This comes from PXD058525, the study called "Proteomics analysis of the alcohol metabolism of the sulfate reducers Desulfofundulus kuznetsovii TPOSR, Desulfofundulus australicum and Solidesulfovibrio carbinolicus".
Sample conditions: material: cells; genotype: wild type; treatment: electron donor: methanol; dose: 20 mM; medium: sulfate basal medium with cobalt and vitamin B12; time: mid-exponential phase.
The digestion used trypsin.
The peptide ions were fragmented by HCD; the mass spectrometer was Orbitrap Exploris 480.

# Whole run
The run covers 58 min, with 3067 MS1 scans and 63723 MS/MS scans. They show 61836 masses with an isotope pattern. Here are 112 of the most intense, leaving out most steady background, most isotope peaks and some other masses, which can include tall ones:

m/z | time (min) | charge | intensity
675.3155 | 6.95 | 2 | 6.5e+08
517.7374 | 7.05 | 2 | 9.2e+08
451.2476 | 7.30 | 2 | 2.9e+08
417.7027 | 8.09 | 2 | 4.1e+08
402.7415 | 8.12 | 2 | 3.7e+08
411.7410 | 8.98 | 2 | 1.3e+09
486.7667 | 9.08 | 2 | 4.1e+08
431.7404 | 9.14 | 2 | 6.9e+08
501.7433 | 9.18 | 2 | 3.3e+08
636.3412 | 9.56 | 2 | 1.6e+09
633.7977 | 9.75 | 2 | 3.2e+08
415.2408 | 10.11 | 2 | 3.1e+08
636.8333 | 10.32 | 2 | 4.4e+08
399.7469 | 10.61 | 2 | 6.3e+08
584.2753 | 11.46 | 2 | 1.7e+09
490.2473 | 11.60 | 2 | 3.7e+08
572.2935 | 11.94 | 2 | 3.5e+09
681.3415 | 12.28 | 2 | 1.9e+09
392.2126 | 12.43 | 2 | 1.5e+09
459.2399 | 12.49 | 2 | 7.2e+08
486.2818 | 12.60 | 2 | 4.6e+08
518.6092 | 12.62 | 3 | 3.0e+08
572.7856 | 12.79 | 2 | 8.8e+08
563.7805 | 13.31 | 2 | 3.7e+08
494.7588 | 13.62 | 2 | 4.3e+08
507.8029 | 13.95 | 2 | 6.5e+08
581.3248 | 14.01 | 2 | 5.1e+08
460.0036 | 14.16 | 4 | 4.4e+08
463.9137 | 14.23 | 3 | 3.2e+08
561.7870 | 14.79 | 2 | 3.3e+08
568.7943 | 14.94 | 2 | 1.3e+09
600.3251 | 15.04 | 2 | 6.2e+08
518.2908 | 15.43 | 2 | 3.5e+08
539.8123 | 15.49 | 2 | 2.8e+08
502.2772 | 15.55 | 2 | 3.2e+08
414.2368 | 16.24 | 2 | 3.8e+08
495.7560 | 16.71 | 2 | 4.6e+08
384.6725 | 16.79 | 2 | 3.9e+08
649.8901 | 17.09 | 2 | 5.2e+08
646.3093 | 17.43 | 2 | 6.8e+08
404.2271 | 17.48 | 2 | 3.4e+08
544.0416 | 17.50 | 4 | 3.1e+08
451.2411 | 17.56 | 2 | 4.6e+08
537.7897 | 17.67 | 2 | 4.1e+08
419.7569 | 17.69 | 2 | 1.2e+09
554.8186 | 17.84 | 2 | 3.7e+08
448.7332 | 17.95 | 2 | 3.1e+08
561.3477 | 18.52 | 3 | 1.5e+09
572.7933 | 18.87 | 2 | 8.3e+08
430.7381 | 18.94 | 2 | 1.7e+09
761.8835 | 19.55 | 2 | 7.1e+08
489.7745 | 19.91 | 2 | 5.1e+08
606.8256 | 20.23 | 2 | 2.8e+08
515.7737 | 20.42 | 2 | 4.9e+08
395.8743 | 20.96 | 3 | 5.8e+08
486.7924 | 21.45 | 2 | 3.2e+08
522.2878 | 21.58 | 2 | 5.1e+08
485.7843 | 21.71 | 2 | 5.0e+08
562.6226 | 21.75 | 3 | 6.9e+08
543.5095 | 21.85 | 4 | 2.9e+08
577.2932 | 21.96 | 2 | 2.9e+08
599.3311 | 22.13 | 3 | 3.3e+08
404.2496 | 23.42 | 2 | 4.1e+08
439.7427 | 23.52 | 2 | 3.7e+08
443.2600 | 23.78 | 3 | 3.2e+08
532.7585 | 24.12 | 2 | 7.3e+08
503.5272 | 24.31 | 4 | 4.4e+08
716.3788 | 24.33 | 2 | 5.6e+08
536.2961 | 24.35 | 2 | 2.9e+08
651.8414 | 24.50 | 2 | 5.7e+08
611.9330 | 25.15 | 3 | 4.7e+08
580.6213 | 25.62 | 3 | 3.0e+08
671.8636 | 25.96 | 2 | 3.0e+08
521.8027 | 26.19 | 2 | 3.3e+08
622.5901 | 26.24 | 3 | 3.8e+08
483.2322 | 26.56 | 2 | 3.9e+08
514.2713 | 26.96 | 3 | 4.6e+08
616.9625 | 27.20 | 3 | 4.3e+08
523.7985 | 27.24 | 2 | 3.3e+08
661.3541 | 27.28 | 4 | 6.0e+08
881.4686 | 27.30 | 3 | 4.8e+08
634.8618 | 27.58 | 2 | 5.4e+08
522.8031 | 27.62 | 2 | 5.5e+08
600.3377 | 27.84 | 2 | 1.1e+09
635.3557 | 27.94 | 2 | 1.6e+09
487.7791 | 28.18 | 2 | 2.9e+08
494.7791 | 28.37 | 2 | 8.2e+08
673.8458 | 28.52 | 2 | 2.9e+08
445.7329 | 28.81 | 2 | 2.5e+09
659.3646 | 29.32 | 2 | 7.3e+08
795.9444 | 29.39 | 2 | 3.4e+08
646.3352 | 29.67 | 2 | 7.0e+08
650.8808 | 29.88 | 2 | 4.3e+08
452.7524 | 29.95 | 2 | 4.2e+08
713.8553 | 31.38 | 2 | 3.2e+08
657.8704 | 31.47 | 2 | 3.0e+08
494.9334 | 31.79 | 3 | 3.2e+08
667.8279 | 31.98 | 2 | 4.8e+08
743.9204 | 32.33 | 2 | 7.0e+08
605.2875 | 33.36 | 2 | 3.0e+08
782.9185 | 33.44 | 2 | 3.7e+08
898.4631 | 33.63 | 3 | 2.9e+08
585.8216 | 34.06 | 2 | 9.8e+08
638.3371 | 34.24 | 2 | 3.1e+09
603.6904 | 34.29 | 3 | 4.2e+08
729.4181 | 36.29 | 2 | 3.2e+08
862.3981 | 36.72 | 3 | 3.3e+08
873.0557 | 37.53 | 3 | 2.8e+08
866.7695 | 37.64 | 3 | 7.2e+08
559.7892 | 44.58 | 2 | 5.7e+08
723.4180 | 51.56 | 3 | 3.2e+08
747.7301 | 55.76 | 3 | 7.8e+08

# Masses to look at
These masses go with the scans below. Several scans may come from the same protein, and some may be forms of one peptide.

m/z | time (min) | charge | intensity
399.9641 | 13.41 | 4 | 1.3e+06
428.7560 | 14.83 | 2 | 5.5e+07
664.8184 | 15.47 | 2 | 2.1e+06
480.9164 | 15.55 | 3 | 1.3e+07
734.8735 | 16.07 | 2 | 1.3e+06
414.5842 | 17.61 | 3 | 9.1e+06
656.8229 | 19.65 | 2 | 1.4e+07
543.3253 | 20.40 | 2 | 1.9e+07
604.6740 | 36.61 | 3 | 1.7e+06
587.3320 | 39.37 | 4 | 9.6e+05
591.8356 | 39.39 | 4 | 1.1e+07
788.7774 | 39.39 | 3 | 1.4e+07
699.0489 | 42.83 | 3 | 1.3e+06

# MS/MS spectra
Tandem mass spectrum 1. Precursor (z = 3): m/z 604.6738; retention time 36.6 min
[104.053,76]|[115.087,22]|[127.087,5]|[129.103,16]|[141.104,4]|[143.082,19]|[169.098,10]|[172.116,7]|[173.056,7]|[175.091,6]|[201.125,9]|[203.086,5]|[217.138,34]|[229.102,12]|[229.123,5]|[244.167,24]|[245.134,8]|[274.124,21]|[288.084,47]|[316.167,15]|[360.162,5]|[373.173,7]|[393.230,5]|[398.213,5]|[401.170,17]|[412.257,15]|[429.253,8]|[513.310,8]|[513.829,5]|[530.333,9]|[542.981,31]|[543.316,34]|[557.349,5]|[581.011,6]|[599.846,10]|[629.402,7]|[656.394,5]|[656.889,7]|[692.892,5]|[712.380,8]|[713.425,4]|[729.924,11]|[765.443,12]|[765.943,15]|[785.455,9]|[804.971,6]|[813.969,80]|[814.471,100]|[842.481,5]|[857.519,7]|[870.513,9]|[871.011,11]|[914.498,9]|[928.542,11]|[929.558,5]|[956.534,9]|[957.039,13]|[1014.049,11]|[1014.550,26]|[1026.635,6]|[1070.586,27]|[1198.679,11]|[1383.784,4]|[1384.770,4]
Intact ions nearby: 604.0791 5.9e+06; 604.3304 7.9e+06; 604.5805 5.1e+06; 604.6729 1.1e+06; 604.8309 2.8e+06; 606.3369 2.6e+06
Suggested sequence: LRGEAGQTAADLVAALAGK (fairly high)
Source protein: Triosephosphate isomerase (tpiA, A0A4P6HK28, Solidesulfovibrio carbinolicus)
Fragment assignments:
| m/z | ion |
|---|---|
| 530.33 | y6+ |
| 629.40 | y7+ |
| 857.52 | y9+ |
| 429.25 | y9++ |
| 928.54 | y10+ |
| 712.38 | b7+ |
| 129.10 | y1-H2O+ |
| 513.31 | y6-NH3+ |
| 127.09 | b2-NH3++ |
| 398.21 | b8-H2O++ |
Likely also present: AAMLDGDLPAFLKGVESGKTPAPK/4 at m/z 604.08, with b2+ 143.08, y2+ 244.17, b3+ 274.12, y4+ 412.26, y8+ 785.46, y9+ 914.50, y11+ 1070.59, y12+ 1198.68

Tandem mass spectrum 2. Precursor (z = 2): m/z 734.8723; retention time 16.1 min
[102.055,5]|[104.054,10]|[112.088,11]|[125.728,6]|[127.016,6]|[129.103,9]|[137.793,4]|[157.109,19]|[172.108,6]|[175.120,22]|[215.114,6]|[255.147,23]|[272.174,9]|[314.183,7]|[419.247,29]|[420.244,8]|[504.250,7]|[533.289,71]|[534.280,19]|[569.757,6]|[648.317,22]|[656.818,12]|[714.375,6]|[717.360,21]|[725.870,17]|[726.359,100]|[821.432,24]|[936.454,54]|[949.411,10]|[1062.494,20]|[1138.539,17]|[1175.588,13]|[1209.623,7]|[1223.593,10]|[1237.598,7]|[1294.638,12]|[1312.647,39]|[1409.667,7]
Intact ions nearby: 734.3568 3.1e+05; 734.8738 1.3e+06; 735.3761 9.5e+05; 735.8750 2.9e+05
Suggested sequence: RHILGEDDAMVGR (high)
Source protein: Triosephosphate isomerase (tpiA, A0A4P6HK28, Solidesulfovibrio carbinolicus)
Fragment assignments:
| m/z | ion |
|---|---|
| 175.12 | y1+ |
| 533.29 | y5+ |
| 648.32 | y6+ |
| 949.41 | y9+ |
| 1062.49 | y10+ |
| 1175.59 | y11+ |
| 1312.65 | y12+ |
| 656.82 | y12++ |
| 821.43 | b7+ |
| 936.45 | b8+ |
| 504.25 | b9++ |
| 1138.54 | b10+ |
| 1237.60 | b11+ |
| 1294.64 | b12+ |
| 157.11 | y1-H2O+ |
| 215.11 | y2-NH3+ |
| 314.18 | y3-NH3+ |
| 725.87 | precursor-H2O++ |
| 726.36 | precursor-NH3++ |
| 102.06 | imm(E) |
| 104.05 | imm(M) |
| 112.09 | imm(R-NH3) |

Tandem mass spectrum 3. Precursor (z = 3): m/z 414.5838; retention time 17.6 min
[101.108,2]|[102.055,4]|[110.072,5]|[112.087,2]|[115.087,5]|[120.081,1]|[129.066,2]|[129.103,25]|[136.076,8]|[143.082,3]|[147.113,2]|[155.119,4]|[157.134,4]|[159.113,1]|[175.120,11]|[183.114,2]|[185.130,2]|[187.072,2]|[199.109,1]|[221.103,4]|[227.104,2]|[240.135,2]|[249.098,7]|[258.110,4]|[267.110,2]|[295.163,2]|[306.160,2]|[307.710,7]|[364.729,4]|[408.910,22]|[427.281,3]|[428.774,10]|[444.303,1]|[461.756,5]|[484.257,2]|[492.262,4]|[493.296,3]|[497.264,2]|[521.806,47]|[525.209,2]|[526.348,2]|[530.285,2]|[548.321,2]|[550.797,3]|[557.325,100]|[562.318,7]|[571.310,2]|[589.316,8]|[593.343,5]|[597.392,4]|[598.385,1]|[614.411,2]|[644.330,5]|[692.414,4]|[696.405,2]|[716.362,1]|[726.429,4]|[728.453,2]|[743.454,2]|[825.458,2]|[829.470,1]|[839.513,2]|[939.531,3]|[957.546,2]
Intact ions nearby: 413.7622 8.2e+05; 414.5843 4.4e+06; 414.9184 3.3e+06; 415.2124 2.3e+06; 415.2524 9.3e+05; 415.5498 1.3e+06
Suggested sequence: KAGELEAVLRR (high)
Source protein: Triosephosphate isomerase (tpiA, A0A4P6HK28, Solidesulfovibrio carbinolicus)
Fragment assignments:
| m/z | ion |
|---|---|
| 175.12 | y1+ |
| 444.30 | y3+ |
| 614.41 | y5+ |
| 307.71 | y5++ |
| 743.45 | y6+ |
| 428.77 | y7++ |
| 493.30 | y8++ |
| 521.81 | y9++ |
| 557.33 | y10++ |
| 427.28 | y3-NH3+ |
| 526.35 | y4-NH3+ |
| 726.43 | y6-NH3+ |
| 839.51 | y7-NH3+ |
| 548.32 | y10-H2O++ |
| 183.11 | b2-NH3+ |
| 240.14 | b3-NH3+ |
| 306.16 | b6-NH3++ |
| 101.11 | a1+ |
| 408.91 | precursor-NH3+++ |
| 129.07 | internal AG |
| 187.07 | internal GE |
| 258.11 | internal AGE |
| 102.06 | imm(E) |
| 112.09 | imm(R-NH3) |

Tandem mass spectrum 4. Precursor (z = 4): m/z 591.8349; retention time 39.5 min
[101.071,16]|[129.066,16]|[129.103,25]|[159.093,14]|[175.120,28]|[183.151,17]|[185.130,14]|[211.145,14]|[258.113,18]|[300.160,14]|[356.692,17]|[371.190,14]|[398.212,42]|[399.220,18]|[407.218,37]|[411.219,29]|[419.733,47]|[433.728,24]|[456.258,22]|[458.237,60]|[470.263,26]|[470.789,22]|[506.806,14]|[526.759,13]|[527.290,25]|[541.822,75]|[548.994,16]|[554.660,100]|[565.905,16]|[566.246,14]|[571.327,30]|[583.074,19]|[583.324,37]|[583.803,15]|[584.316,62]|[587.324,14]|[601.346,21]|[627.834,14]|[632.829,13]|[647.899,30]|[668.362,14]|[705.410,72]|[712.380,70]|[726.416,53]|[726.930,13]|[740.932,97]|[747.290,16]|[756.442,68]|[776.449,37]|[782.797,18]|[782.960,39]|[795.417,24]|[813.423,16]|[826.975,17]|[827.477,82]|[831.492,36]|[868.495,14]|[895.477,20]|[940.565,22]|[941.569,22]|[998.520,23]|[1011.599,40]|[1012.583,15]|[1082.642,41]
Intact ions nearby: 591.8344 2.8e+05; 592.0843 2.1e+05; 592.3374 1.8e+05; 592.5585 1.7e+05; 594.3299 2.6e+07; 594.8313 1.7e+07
Against scan 1, the neutral mass is about 552.31 Da heavier. The peaks in common include scan 1's b7+. Shifted by that mass, divided by the ion's charge: scan 1's y6+ to 1082.64 (y11+ here), y9++ to 705.41 (y14++ here).
Suggested sequence: LRGEAGQTAADLVAALAGKLPADR (high)
Source protein: Triosephosphate isomerase (tpiA, A0A4P6HK28, Solidesulfovibrio carbinolicus)
Fragment assignments:
| m/z | ion |
|---|---|
| 175.12 | y1+ |
| 458.24 | y4+ |
| 571.33 | y5+ |
| 756.44 | y7+ |
| 827.48 | y8+ |
| 940.57 | y9+ |
| 470.79 | y9++ |
| 1011.60 | y10+ |
| 1082.64 | y11+ |
| 541.82 | y11++ |
| 647.90 | y13++ |
| 705.41 | y14++ |
| 740.93 | y15++ |
| 776.45 | y16++ |
| 826.98 | y17++ |
| 456.26 | b4+ |
| 527.29 | b5+ |
| 584.32 | b6+ |
| 712.38 | b7+ |
| 356.69 | b7++ |
| 813.42 | b8+ |
| 407.22 | b8++ |
| 795.42 | b8-H2O+ |
| 398.21 | b8-H2O++ |
| 433.73 | b9-H2O++ |
| 526.76 | b11-H2O++ |
| 583.80 | b12-NH3++ |
| 632.83 | b13-H2O++ |
| 668.36 | b14-H2O++ |
| 587.32 | precursor-H2O++++ |
| 129.07 | internal AG |
| 183.15 | internal LP-CO |
| 185.13 | internal AL |
| 211.15 | internal LP |
| 300.16 | internal ADL |
| 101.07 | imm(Q) |
| 941.57 | y9+ isotope |

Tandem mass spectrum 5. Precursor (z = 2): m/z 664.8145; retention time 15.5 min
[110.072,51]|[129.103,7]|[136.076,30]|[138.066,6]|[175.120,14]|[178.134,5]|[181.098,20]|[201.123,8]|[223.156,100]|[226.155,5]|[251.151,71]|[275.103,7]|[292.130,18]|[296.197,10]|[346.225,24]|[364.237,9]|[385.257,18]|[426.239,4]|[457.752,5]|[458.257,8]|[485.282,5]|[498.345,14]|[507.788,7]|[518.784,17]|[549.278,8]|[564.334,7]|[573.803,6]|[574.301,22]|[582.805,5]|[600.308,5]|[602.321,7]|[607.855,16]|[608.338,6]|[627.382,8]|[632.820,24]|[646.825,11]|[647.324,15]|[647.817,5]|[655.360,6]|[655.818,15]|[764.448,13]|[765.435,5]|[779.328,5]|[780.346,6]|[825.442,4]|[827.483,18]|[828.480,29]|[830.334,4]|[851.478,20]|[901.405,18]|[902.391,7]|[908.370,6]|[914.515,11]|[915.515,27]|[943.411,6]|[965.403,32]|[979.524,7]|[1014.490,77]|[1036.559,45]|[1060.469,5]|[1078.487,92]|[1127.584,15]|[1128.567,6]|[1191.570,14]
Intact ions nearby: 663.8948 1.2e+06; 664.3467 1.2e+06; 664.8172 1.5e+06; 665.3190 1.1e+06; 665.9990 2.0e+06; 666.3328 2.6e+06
Suggested sequence: HILGEDDAM(ox)VGR (fairly high)
Source protein: Triosephosphate isomerase (tpiA, A0A4P6HK28, Solidesulfovibrio carbinolicus)
Fragment assignments:
| m/z | ion |
|---|---|
| 175.12 | y1+ |
| 549.28 | y5+ |
| 779.33 | y7+ |
| 908.37 | y8+ |
| 965.40 | y9+ |
| 1078.49 | y10+ |
| 1191.57 | y11+ |
| 251.15 | b2+ |
| 364.24 | b3+ |
| 780.35 | b7+ |
| 485.28 | y5-CH4SO+ |
| 600.31 | y6-CH4SO+ |
| 901.41 | y9-CH4SO+ |
| 1014.49 | y10-CH4SO+ |
| 1060.47 | y10-H2O+ |
| 346.23 | b3-H2O+ |
| 647.32 | b6-H2O+ |
| 223.16 | a2+ |
| 632.82 | precursor-CH4SO++ |
| 655.82 | precursor-H2O++ |
| 110.07 | imm(H) |
Likely also present: YQGQSHELPIR/2 at m/z 664.35, with b2+ 292.13, y3+ 385.26, y4+ 498.35, y5+ 627.38, y6+ 764.45, y7+ 851.48, y9+ 1036.56

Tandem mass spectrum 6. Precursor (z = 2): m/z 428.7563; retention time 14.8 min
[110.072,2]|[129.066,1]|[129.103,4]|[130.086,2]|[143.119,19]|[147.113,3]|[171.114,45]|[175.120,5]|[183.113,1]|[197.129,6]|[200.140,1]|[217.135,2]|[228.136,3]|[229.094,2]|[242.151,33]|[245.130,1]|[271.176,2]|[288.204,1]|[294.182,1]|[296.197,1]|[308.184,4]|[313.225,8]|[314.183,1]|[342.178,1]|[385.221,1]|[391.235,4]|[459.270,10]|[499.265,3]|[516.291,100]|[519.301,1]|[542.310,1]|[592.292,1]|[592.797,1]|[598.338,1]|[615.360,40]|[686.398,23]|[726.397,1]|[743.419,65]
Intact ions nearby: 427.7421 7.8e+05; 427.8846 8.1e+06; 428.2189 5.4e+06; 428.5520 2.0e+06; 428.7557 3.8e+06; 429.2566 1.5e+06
Suggested sequence: LGAVGGNIR (high)
Source protein: Triosephosphate isomerase (tpiA, A0A4P6HK28, Solidesulfovibrio carbinolicus)
Fragment assignments:
| m/z | ion |
|---|---|
| 175.12 | y1+ |
| 288.20 | y2+ |
| 459.27 | y4+ |
| 516.29 | y5+ |
| 615.36 | y6+ |
| 308.18 | y6++ |
| 686.40 | y7+ |
| 743.42 | y8+ |
| 171.11 | b2+ |
| 242.15 | b3+ |
| 271.18 | y2-NH3+ |
| 385.22 | y3-NH3+ |
| 499.27 | y5-NH3+ |
| 598.34 | y6-NH3+ |
| 726.40 | y8-NH3+ |
| 143.12 | a2+ |
| 129.07 | internal GA |
| 200.14 | internal NI-CO |
| 228.14 | internal NI |
| 229.09 | internal GGN |
| 342.18 | internal GGNI |

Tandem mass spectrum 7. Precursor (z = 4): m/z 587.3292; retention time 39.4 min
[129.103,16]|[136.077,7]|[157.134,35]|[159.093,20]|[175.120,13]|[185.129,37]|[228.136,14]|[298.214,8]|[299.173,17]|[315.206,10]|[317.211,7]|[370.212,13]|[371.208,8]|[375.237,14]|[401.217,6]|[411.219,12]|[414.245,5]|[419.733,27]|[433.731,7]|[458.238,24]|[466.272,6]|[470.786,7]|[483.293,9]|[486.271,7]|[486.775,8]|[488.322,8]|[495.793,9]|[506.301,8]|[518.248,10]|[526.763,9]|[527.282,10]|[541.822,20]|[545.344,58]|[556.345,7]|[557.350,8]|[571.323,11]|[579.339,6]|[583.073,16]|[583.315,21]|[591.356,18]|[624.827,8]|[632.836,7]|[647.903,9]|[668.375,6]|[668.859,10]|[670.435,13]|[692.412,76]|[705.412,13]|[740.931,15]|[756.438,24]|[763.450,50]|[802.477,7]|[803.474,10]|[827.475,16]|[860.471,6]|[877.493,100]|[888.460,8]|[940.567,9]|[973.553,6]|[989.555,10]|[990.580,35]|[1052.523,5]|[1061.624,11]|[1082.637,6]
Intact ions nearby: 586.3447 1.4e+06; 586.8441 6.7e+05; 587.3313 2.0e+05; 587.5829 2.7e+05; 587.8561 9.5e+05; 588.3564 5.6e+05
Relative to scan 4, this peptide measures about 18.02 Da lighter. The peaks in common include scan 4's y8+, y9+, y9++, y11+, y11++, y13++, y14++ and y15++.
Suggested sequence: LRGEAGQT(-h2o)AADLVAALAGKLPADR (medium) or LRGE(-h2o)AGQTAADLVAALAGKLPADR (very low)
The site of the modification is ambiguous.
Source protein: Triosephosphate isomerase (tpiA, A0A4P6HK28, Solidesulfovibrio carbinolicus)
Fragment assignments (first sequence):
| m/z | ion |
|---|---|
| 175.12 | y1+ |
| 458.24 | y4+ |
| 571.32 | y5+ |
| 756.44 | y7+ |
| 827.48 | y8+ |
| 414.25 | y8++ |
| 940.57 | y9+ |
| 470.79 | y9++ |
| 506.30 | y10++ |
| 1082.64 | y11+ |
| 541.82 | y11++ |
| 591.36 | y12++ |
| 647.90 | y13++ |
| 705.41 | y14++ |
| 740.93 | y15++ |
| 433.73 | b9++ |
| 1052.52 | b11+ |
| 526.76 | b11++ |
| 583.32 | b12++ |
| 632.84 | b13++ |
| 370.21 | y7-NH3++ |
| 518.25 | b11-NH3++ |
| 583.07 | precursor-NH3++++ |

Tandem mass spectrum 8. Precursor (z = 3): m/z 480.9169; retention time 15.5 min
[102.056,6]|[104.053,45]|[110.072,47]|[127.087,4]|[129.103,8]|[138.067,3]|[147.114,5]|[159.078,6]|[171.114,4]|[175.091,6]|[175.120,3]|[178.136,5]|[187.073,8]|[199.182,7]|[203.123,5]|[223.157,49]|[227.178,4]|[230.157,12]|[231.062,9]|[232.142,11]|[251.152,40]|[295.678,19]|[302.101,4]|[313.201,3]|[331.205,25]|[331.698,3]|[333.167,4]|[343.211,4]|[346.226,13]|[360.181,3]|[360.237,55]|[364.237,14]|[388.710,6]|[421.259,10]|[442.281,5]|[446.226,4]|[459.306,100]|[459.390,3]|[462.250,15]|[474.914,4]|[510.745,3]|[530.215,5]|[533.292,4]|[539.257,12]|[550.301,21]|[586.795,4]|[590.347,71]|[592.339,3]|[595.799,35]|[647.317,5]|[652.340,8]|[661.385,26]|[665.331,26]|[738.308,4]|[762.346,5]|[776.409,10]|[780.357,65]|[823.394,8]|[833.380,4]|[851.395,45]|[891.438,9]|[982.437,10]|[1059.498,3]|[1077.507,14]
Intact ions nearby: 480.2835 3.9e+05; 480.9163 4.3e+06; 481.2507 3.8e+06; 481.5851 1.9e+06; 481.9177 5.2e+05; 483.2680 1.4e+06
Against scan 5, the neutral mass is about 112.11 Da heavier. Recurring here: that scan's b2+, b3+ and b7+. Moved by the same mass: that scan's y5+ to 661.39 (y6+ here), y7+ to 891.44 (y8+ here), y9+ to 1077.51 (y10+ here).
Suggested sequence: HILGEDDAMVGRK (high)
Source protein: Triosephosphate isomerase (tpiA, A0A4P6HK28, Solidesulfovibrio carbinolicus)
Fragment assignments:
| m/z | ion |
|---|---|
| 147.11 | y1+ |
| 360.24 | y3+ |
| 459.31 | y4+ |
| 230.16 | y4++ |
| 590.35 | y5+ |
| 295.68 | y5++ |
| 661.39 | y6+ |
| 776.41 | y7+ |
| 388.71 | y7++ |
| 891.44 | y8+ |
| 446.23 | y8++ |
| 510.75 | y9++ |
| 1077.51 | y10+ |
| 539.26 | y10++ |
| 595.80 | y11++ |
| 652.34 | y12++ |
| 251.15 | b2+ |
| 364.24 | b3+ |
| 421.26 | b4+ |
| 550.30 | b5+ |
| 665.33 | b6+ |
| 333.17 | b6++ |
| 780.36 | b7+ |
| 851.40 | b8+ |
| 982.44 | b9+ |
| 129.10 | y1-H2O+ |
| 343.21 | y3-NH3+ |
| 442.28 | y4-NH3+ |
| 1059.50 | y10-H2O+ |
| 586.80 | y11-H2O++ |
| 346.23 | b3-H2O+ |
| 647.32 | b6-H2O+ |
| 762.35 | b7-H2O+ |
| 833.38 | b8-H2O+ |
| 223.16 | a2+ |
| 474.91 | precursor-H2O+++ |
| 159.08 | internal GE-CO |
| 171.11 | internal LG |
| 187.07 | internal GE |
| 199.18 | internal IL-CO |
| 227.18 | internal IL |
| 231.06 | internal DD |
| 302.10 | internal GED |
| 313.20 | internal VGR |
| 102.06 | imm(E) |
| 104.05 | imm(M) |
| 110.07 | imm(H) |

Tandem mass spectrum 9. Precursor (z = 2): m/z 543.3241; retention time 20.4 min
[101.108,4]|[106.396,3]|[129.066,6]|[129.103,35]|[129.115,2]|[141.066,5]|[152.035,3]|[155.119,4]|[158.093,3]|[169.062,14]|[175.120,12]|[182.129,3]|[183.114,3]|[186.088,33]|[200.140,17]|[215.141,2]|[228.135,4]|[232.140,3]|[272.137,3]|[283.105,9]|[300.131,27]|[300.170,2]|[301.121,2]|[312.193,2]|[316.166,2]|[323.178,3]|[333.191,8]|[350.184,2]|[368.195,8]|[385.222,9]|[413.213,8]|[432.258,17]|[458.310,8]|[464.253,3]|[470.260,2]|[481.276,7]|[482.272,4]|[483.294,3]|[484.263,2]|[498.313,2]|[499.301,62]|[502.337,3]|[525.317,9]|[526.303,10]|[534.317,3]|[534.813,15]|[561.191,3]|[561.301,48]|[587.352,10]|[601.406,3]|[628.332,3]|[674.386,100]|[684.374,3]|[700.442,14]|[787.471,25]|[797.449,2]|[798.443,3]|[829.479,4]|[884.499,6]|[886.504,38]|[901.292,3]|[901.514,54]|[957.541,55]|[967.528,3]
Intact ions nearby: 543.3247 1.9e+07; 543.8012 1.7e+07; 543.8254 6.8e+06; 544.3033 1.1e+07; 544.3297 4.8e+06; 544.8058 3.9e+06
Relative to scan 3, this peptide measures about 156.10 Da lighter. Shared peaks include scan 3's y1+. Moved by the same mass: scan 3's y5+ to 458.31 (y4+ here), y6+ to 587.35 (y5+ here).
Suggested sequence: KAGELEAVLR (high)
Source protein: Triosephosphate isomerase (tpiA, A0A4P6HK28, Solidesulfovibrio carbinolicus)
Fragment assignments:
| m/z | ion |
|---|---|
| 175.12 | y1+ |
| 458.31 | y4+ |
| 587.35 | y5+ |
| 700.44 | y6+ |
| 829.48 | y7+ |
| 886.50 | y8+ |
| 957.54 | y9+ |
| 200.14 | b2+ |
| 628.33 | b6+ |
| 350.18 | b7++ |
| 798.44 | b8+ |
| 158.09 | y1-NH3+ |
| 182.13 | b2-H2O+ |
| 183.11 | b2-NH3+ |
| 368.20 | b4-H2O+ |
| 481.28 | b5-H2O+ |
| 101.11 | a1+ |
| 534.32 | precursor-H2O++ |
| 534.81 | precursor-NH3++ |
| 129.12 | imm(R) |
Likely also present: GQNIIEVTGR/2 at m/z 543.80, with b2+ 186.09, y2+ 232.14, b3+ 300.13, y3+ 333.19, b4+ 413.21, y4+ 432.26, b5+ 526.30, y5+ 561.30, y6+ 674.39, y7+ 787.47, y8+ 901.51

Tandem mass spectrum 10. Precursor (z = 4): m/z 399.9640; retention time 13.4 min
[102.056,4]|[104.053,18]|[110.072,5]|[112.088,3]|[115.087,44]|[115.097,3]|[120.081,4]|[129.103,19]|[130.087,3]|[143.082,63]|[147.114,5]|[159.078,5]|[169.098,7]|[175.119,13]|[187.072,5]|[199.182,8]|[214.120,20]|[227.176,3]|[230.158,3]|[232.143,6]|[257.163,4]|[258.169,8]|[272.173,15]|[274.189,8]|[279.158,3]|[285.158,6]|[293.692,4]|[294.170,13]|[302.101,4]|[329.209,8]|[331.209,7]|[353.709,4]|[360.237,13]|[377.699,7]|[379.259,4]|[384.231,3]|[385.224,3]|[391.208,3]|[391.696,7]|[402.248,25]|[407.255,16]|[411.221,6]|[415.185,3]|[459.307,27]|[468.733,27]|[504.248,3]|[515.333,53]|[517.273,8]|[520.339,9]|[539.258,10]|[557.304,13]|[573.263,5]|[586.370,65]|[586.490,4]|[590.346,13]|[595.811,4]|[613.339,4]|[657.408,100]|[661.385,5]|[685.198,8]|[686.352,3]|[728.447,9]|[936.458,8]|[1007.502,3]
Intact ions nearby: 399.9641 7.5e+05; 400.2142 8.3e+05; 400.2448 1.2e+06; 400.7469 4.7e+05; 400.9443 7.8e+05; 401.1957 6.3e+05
Compared with scan 2, the neutral mass is about 128.10 Da heavier. Shared peaks include that scan's b8+ and b9++. Shifted by that mass: that scan's y5+ to 661.39 (y6+ here).
Suggested sequence: RHILGEDDAMVGRK (high)
Source protein: Triosephosphate isomerase (tpiA, A0A4P6HK28, Solidesulfovibrio carbinolicus)
Fragment assignments:
| m/z | ion |
|---|---|
| 147.11 | y1+ |
| 360.24 | y3+ |
| 459.31 | y4+ |
| 230.16 | y4++ |
| 590.35 | y5+ |
| 661.39 | y6+ |
| 539.26 | y10++ |
| 294.17 | b2+ |
| 407.26 | b3+ |
| 520.34 | b4+ |
| 353.71 | b6++ |
| 411.22 | b7++ |
| 936.46 | b8+ |
| 468.73 | b8++ |
| 1007.50 | b9+ |
| 504.25 | b9++ |
| 129.10 | y1-H2O+ |
| 130.09 | y1-NH3+ |
| 379.26 | a3+ |
| 302.10 | internal GED |
| 415.19 | internal LGED |
| 102.06 | imm(E) |
| 104.05 | imm(M) |
| 110.07 | imm(H) |
| 112.09 | imm(R-NH3) |
Likely also present: AAAALQVR/2 at m/z 400.25, with b2+ 143.08, y1+ 175.12, b3+ 214.12, y2+ 274.19, b4+ 285.16, y3+ 402.25, y4+ 515.33, y5+ 586.37, y6+ 657.41, y7+ 728.45

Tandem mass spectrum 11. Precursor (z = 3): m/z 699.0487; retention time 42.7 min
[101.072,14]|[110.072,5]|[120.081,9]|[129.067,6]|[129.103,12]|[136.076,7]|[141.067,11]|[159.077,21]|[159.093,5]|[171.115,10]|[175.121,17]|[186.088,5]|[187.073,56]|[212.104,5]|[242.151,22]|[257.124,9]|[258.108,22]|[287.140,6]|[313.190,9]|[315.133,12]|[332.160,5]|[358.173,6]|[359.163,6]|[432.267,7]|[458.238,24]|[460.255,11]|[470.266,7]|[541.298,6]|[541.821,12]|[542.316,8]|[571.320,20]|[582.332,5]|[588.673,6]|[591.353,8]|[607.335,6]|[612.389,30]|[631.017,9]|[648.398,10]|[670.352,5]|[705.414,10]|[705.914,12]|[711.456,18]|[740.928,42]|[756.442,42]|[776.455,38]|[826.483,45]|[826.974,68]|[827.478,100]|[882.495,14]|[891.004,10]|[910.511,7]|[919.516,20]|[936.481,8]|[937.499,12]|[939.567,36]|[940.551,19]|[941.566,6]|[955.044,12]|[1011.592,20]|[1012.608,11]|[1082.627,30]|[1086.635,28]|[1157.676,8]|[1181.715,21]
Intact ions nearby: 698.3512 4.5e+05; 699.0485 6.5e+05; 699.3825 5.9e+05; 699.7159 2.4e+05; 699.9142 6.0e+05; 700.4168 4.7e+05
Relative to scan 4, this peptide measures about 269.19 Da lighter. Shared peaks include scan 4's y9+, y10+, y11+, y11++, y14++, y15++, y16++ and y17++. Moved by the same mass: scan 4's b4+ to 187.07 (b2+ here), b5+ to 258.11 (b3+ here), b6+ to 315.13 (b4+ here).
Suggested sequence: GEAGQTAADLVAALAGKLPADR (high)
Source protein: Triosephosphate isomerase (tpiA, A0A4P6HK28, Solidesulfovibrio carbinolicus)
Fragment assignments:
| m/z | ion |
|---|---|
| 175.12 | y1+ |
| 458.24 | y4+ |
| 571.32 | y5+ |
| 756.44 | y7+ |
| 827.48 | y8+ |
| 940.55 | y9+ |
| 1011.59 | y10+ |
| 1082.63 | y11+ |
| 541.82 | y11++ |
| 1181.72 | y12+ |
| 591.35 | y12++ |
| 705.41 | y14++ |
| 740.93 | y15++ |
| 776.46 | y16++ |
| 826.97 | y17++ |
| 891.00 | y18++ |
| 919.52 | y19++ |
| 955.04 | y20++ |
| 187.07 | b2+ |
| 258.11 | b3+ |
| 315.13 | b4+ |
| 882.50 | y18-NH3++ |
| 910.51 | y19-H2O++ |
| 159.08 | a2+ |
| 129.07 | internal AG |
| 186.09 | internal GQ |
| 257.12 | internal AGQ |
| 358.17 | internal AGQT |
| 101.07 | imm(Q) |
| 705.91 | y14++ isotope |
Likely also present: GLAAFLDVPVAAVR/2 at m/z 699.92, with b2+ 171.12, b3+ 242.15, b4+ 313.19, b5+ 460.26, y6+ 612.39, y7+ 711.46, y8+ 826.48, y9+ 939.57, y10+ 1086.64, y11+ 1157.68

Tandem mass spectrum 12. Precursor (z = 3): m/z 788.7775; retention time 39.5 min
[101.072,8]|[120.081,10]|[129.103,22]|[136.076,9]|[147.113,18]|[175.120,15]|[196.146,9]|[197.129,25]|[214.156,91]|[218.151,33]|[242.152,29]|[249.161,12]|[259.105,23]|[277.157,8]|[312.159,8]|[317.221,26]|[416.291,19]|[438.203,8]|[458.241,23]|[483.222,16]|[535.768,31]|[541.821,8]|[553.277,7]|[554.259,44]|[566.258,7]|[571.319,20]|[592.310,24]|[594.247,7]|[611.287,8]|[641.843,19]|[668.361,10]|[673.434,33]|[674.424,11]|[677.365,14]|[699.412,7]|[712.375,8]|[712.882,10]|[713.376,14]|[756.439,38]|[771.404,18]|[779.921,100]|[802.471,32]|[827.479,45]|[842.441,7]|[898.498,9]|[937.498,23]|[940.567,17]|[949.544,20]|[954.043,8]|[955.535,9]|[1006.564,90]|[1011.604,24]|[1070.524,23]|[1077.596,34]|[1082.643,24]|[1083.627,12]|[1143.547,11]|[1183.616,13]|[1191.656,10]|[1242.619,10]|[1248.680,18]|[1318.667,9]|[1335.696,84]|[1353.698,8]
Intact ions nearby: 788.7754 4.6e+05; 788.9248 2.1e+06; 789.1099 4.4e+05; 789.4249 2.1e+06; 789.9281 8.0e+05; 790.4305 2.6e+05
Same neutral mass as scan 4, in a different charge state and at about the same time. The peaks in common include that scan's y4+, y5+, y7+, y8+, y9+, y10+, y11+ and y11++.
Suggested sequence: LRGEAGQTAADLVAALAGKLPADR (high)
Source protein: Triosephosphate isomerase (tpiA, A0A4P6HK28, Solidesulfovibrio carbinolicus)
Fragment assignments:
| m/z | ion |
|---|---|
| 175.12 | y1+ |
| 458.24 | y4+ |
| 571.32 | y5+ |
| 699.41 | y6+ |
| 756.44 | y7+ |
| 827.48 | y8+ |
| 940.57 | y9+ |
| 1011.60 | y10+ |
| 1082.64 | y11+ |
| 541.82 | y11++ |
| 712.38 | b7+ |
| 1070.52 | b11+ |
| 535.77 | b11++ |
| 1183.62 | b12+ |
| 592.31 | b12++ |
| 641.84 | b13++ |
| 1353.70 | b14+ |
| 677.37 | b14++ |
| 712.88 | b15++ |
| 954.04 | b20++ |
| 277.16 | y5-H2O++ |
| 937.50 | b10-H2O+ |
| 1335.70 | b14-H2O+ |
| 668.36 | b14-H2O++ |
| 101.07 | imm(Q) |
Likely also present: QISGNAGFEGSIVVAK/2 at m/z 788.92, with y1+ 147.11, y2+ 218.15, b2+ 242.15, y3+ 317.22, y4+ 416.29, y8+ 802.47, y9+ 949.54, y10+ 1006.56, y11+ 1077.60

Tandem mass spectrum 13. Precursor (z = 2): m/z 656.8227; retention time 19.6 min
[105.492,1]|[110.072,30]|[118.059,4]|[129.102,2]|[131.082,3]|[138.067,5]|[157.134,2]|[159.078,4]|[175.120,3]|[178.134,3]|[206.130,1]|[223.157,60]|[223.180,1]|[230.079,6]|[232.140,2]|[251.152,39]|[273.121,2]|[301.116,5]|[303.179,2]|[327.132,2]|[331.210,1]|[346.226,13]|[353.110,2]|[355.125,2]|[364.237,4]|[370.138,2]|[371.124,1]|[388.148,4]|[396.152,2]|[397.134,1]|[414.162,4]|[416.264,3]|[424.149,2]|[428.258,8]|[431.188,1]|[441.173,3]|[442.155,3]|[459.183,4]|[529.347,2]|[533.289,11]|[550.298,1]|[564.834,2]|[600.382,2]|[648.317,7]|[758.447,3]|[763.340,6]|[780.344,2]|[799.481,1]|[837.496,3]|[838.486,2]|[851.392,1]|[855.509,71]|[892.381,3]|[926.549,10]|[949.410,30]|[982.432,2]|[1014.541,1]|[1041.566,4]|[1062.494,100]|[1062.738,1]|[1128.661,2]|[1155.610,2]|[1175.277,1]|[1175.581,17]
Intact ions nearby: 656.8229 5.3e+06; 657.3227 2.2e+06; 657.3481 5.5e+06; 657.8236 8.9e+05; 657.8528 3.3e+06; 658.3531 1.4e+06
Relative to scan 5, this peptide measures about 15.98 Da lighter. The peaks in common include scan 5's b2+, b3+ and y1+. Shifted by that mass: scan 5's y5+ to 533.29, y7+ to 763.34, y8+ to 892.38, y9+ to 949.41, y10+ to 1062.49.
Suggested sequence: HILGEDDAMVGR (high)
Source protein: Triosephosphate isomerase (tpiA, A0A4P6HK28, Solidesulfovibrio carbinolicus)
Fragment assignments:
| m/z | ion |
|---|---|
| 175.12 | y1+ |
| 232.14 | y2+ |
| 331.21 | y3+ |
| 533.29 | y5+ |
| 648.32 | y6+ |
| 763.34 | y7+ |
| 892.38 | y8+ |
| 949.41 | y9+ |
| 1062.49 | y10+ |
| 1175.58 | y11+ |
| 251.15 | b2+ |
| 364.24 | b3+ |
| 550.30 | b5+ |
| 851.39 | b8+ |
| 982.43 | b9+ |
| 346.23 | b3-H2O+ |
| 223.16 | a2+ |
| 110.07 | imm(H) |
Likely also present: SANDAPTGAILQR/2 at m/z 657.35, with b2+ 159.08, b3+ 273.12, y2+ 303.18, b4+ 388.15, y3+ 416.26, b5+ 459.18, y4+ 529.35, y5+ 600.38, y8+ 855.51, y9+ 926.55, y11+ 1155.61

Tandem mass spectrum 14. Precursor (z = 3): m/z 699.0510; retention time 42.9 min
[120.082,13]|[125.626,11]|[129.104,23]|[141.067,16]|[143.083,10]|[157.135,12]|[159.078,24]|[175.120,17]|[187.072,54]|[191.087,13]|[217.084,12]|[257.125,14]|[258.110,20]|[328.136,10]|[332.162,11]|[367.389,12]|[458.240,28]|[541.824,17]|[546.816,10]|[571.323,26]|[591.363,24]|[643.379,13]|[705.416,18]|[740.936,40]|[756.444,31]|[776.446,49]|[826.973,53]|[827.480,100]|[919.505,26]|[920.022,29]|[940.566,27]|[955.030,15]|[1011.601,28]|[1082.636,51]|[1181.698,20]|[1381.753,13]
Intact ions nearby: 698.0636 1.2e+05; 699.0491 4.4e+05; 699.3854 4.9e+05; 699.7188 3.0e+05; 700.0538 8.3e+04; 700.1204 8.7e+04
Same precursor as scan 11 and at about the same time. Recurring here: that scan's y12+, y12++, y14++, y15++, y16++, y17++, y19++ and y20++.
Suggested sequence: GEAGQTAADLVAALAGKLPADR (high)
Source protein: Triosephosphate isomerase (tpiA, A0A4P6HK28, Solidesulfovibrio carbinolicus)
Fragment assignments:
| m/z | ion |
|---|---|
| 175.12 | y1+ |
| 458.24 | y4+ |
| 571.32 | y5+ |
| 756.44 | y7+ |
| 827.48 | y8+ |
| 940.57 | y9+ |
| 1011.60 | y10+ |
| 1082.64 | y11+ |
| 541.82 | y11++ |
| 1181.70 | y12+ |
| 591.36 | y12++ |
| 705.42 | y14++ |
| 740.94 | y15++ |
| 776.45 | y16++ |
| 826.97 | y17++ |
| 919.51 | y19++ |
| 955.03 | y20++ |
| 187.07 | b2+ |
| 258.11 | b3+ |
| 159.08 | a2+ |
| 143.08 | internal AA |
| 257.13 | internal AGQ |

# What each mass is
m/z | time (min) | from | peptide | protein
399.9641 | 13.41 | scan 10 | RHILGEDDAMVGRK | tpiA
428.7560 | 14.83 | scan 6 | LGAVGGNIR | tpiA
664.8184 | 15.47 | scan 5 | HILGEDDAM(ox)VGR | tpiA
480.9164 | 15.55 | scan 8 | HILGEDDAMVGRK | tpiA
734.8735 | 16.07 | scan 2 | RHILGEDDAMVGR | tpiA
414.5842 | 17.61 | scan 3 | KAGELEAVLRR | tpiA
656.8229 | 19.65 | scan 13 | HILGEDDAMVGR | tpiA
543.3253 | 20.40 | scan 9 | KAGELEAVLR | tpiA
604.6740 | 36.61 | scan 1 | LRGEAGQTAADLVAALAGK | tpiA
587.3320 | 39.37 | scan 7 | LRGEAGQT(-h2o)AADLVAALAGKLPADR (site uncertain) | tpiA
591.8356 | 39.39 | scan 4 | LRGEAGQTAADLVAALAGKLPADR | tpiA
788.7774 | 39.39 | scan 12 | LRGEAGQTAADLVAALAGKLPADR | tpiA
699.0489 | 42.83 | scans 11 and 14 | GEAGQTAADLVAALAGKLPADR | tpiA

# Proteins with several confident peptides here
- Scans 1, 2, 3, 4, 5, 6, 7, 8, 9, 10, 11, 12, 13 and 14: 10 peptides of Triosephosphate isomerase (tpiA, A0A4P6HK28, Solidesulfovibrio carbinolicus). These scans cover residues 14-37, 101-114, 137-147 and 201-209 of its 251 residues.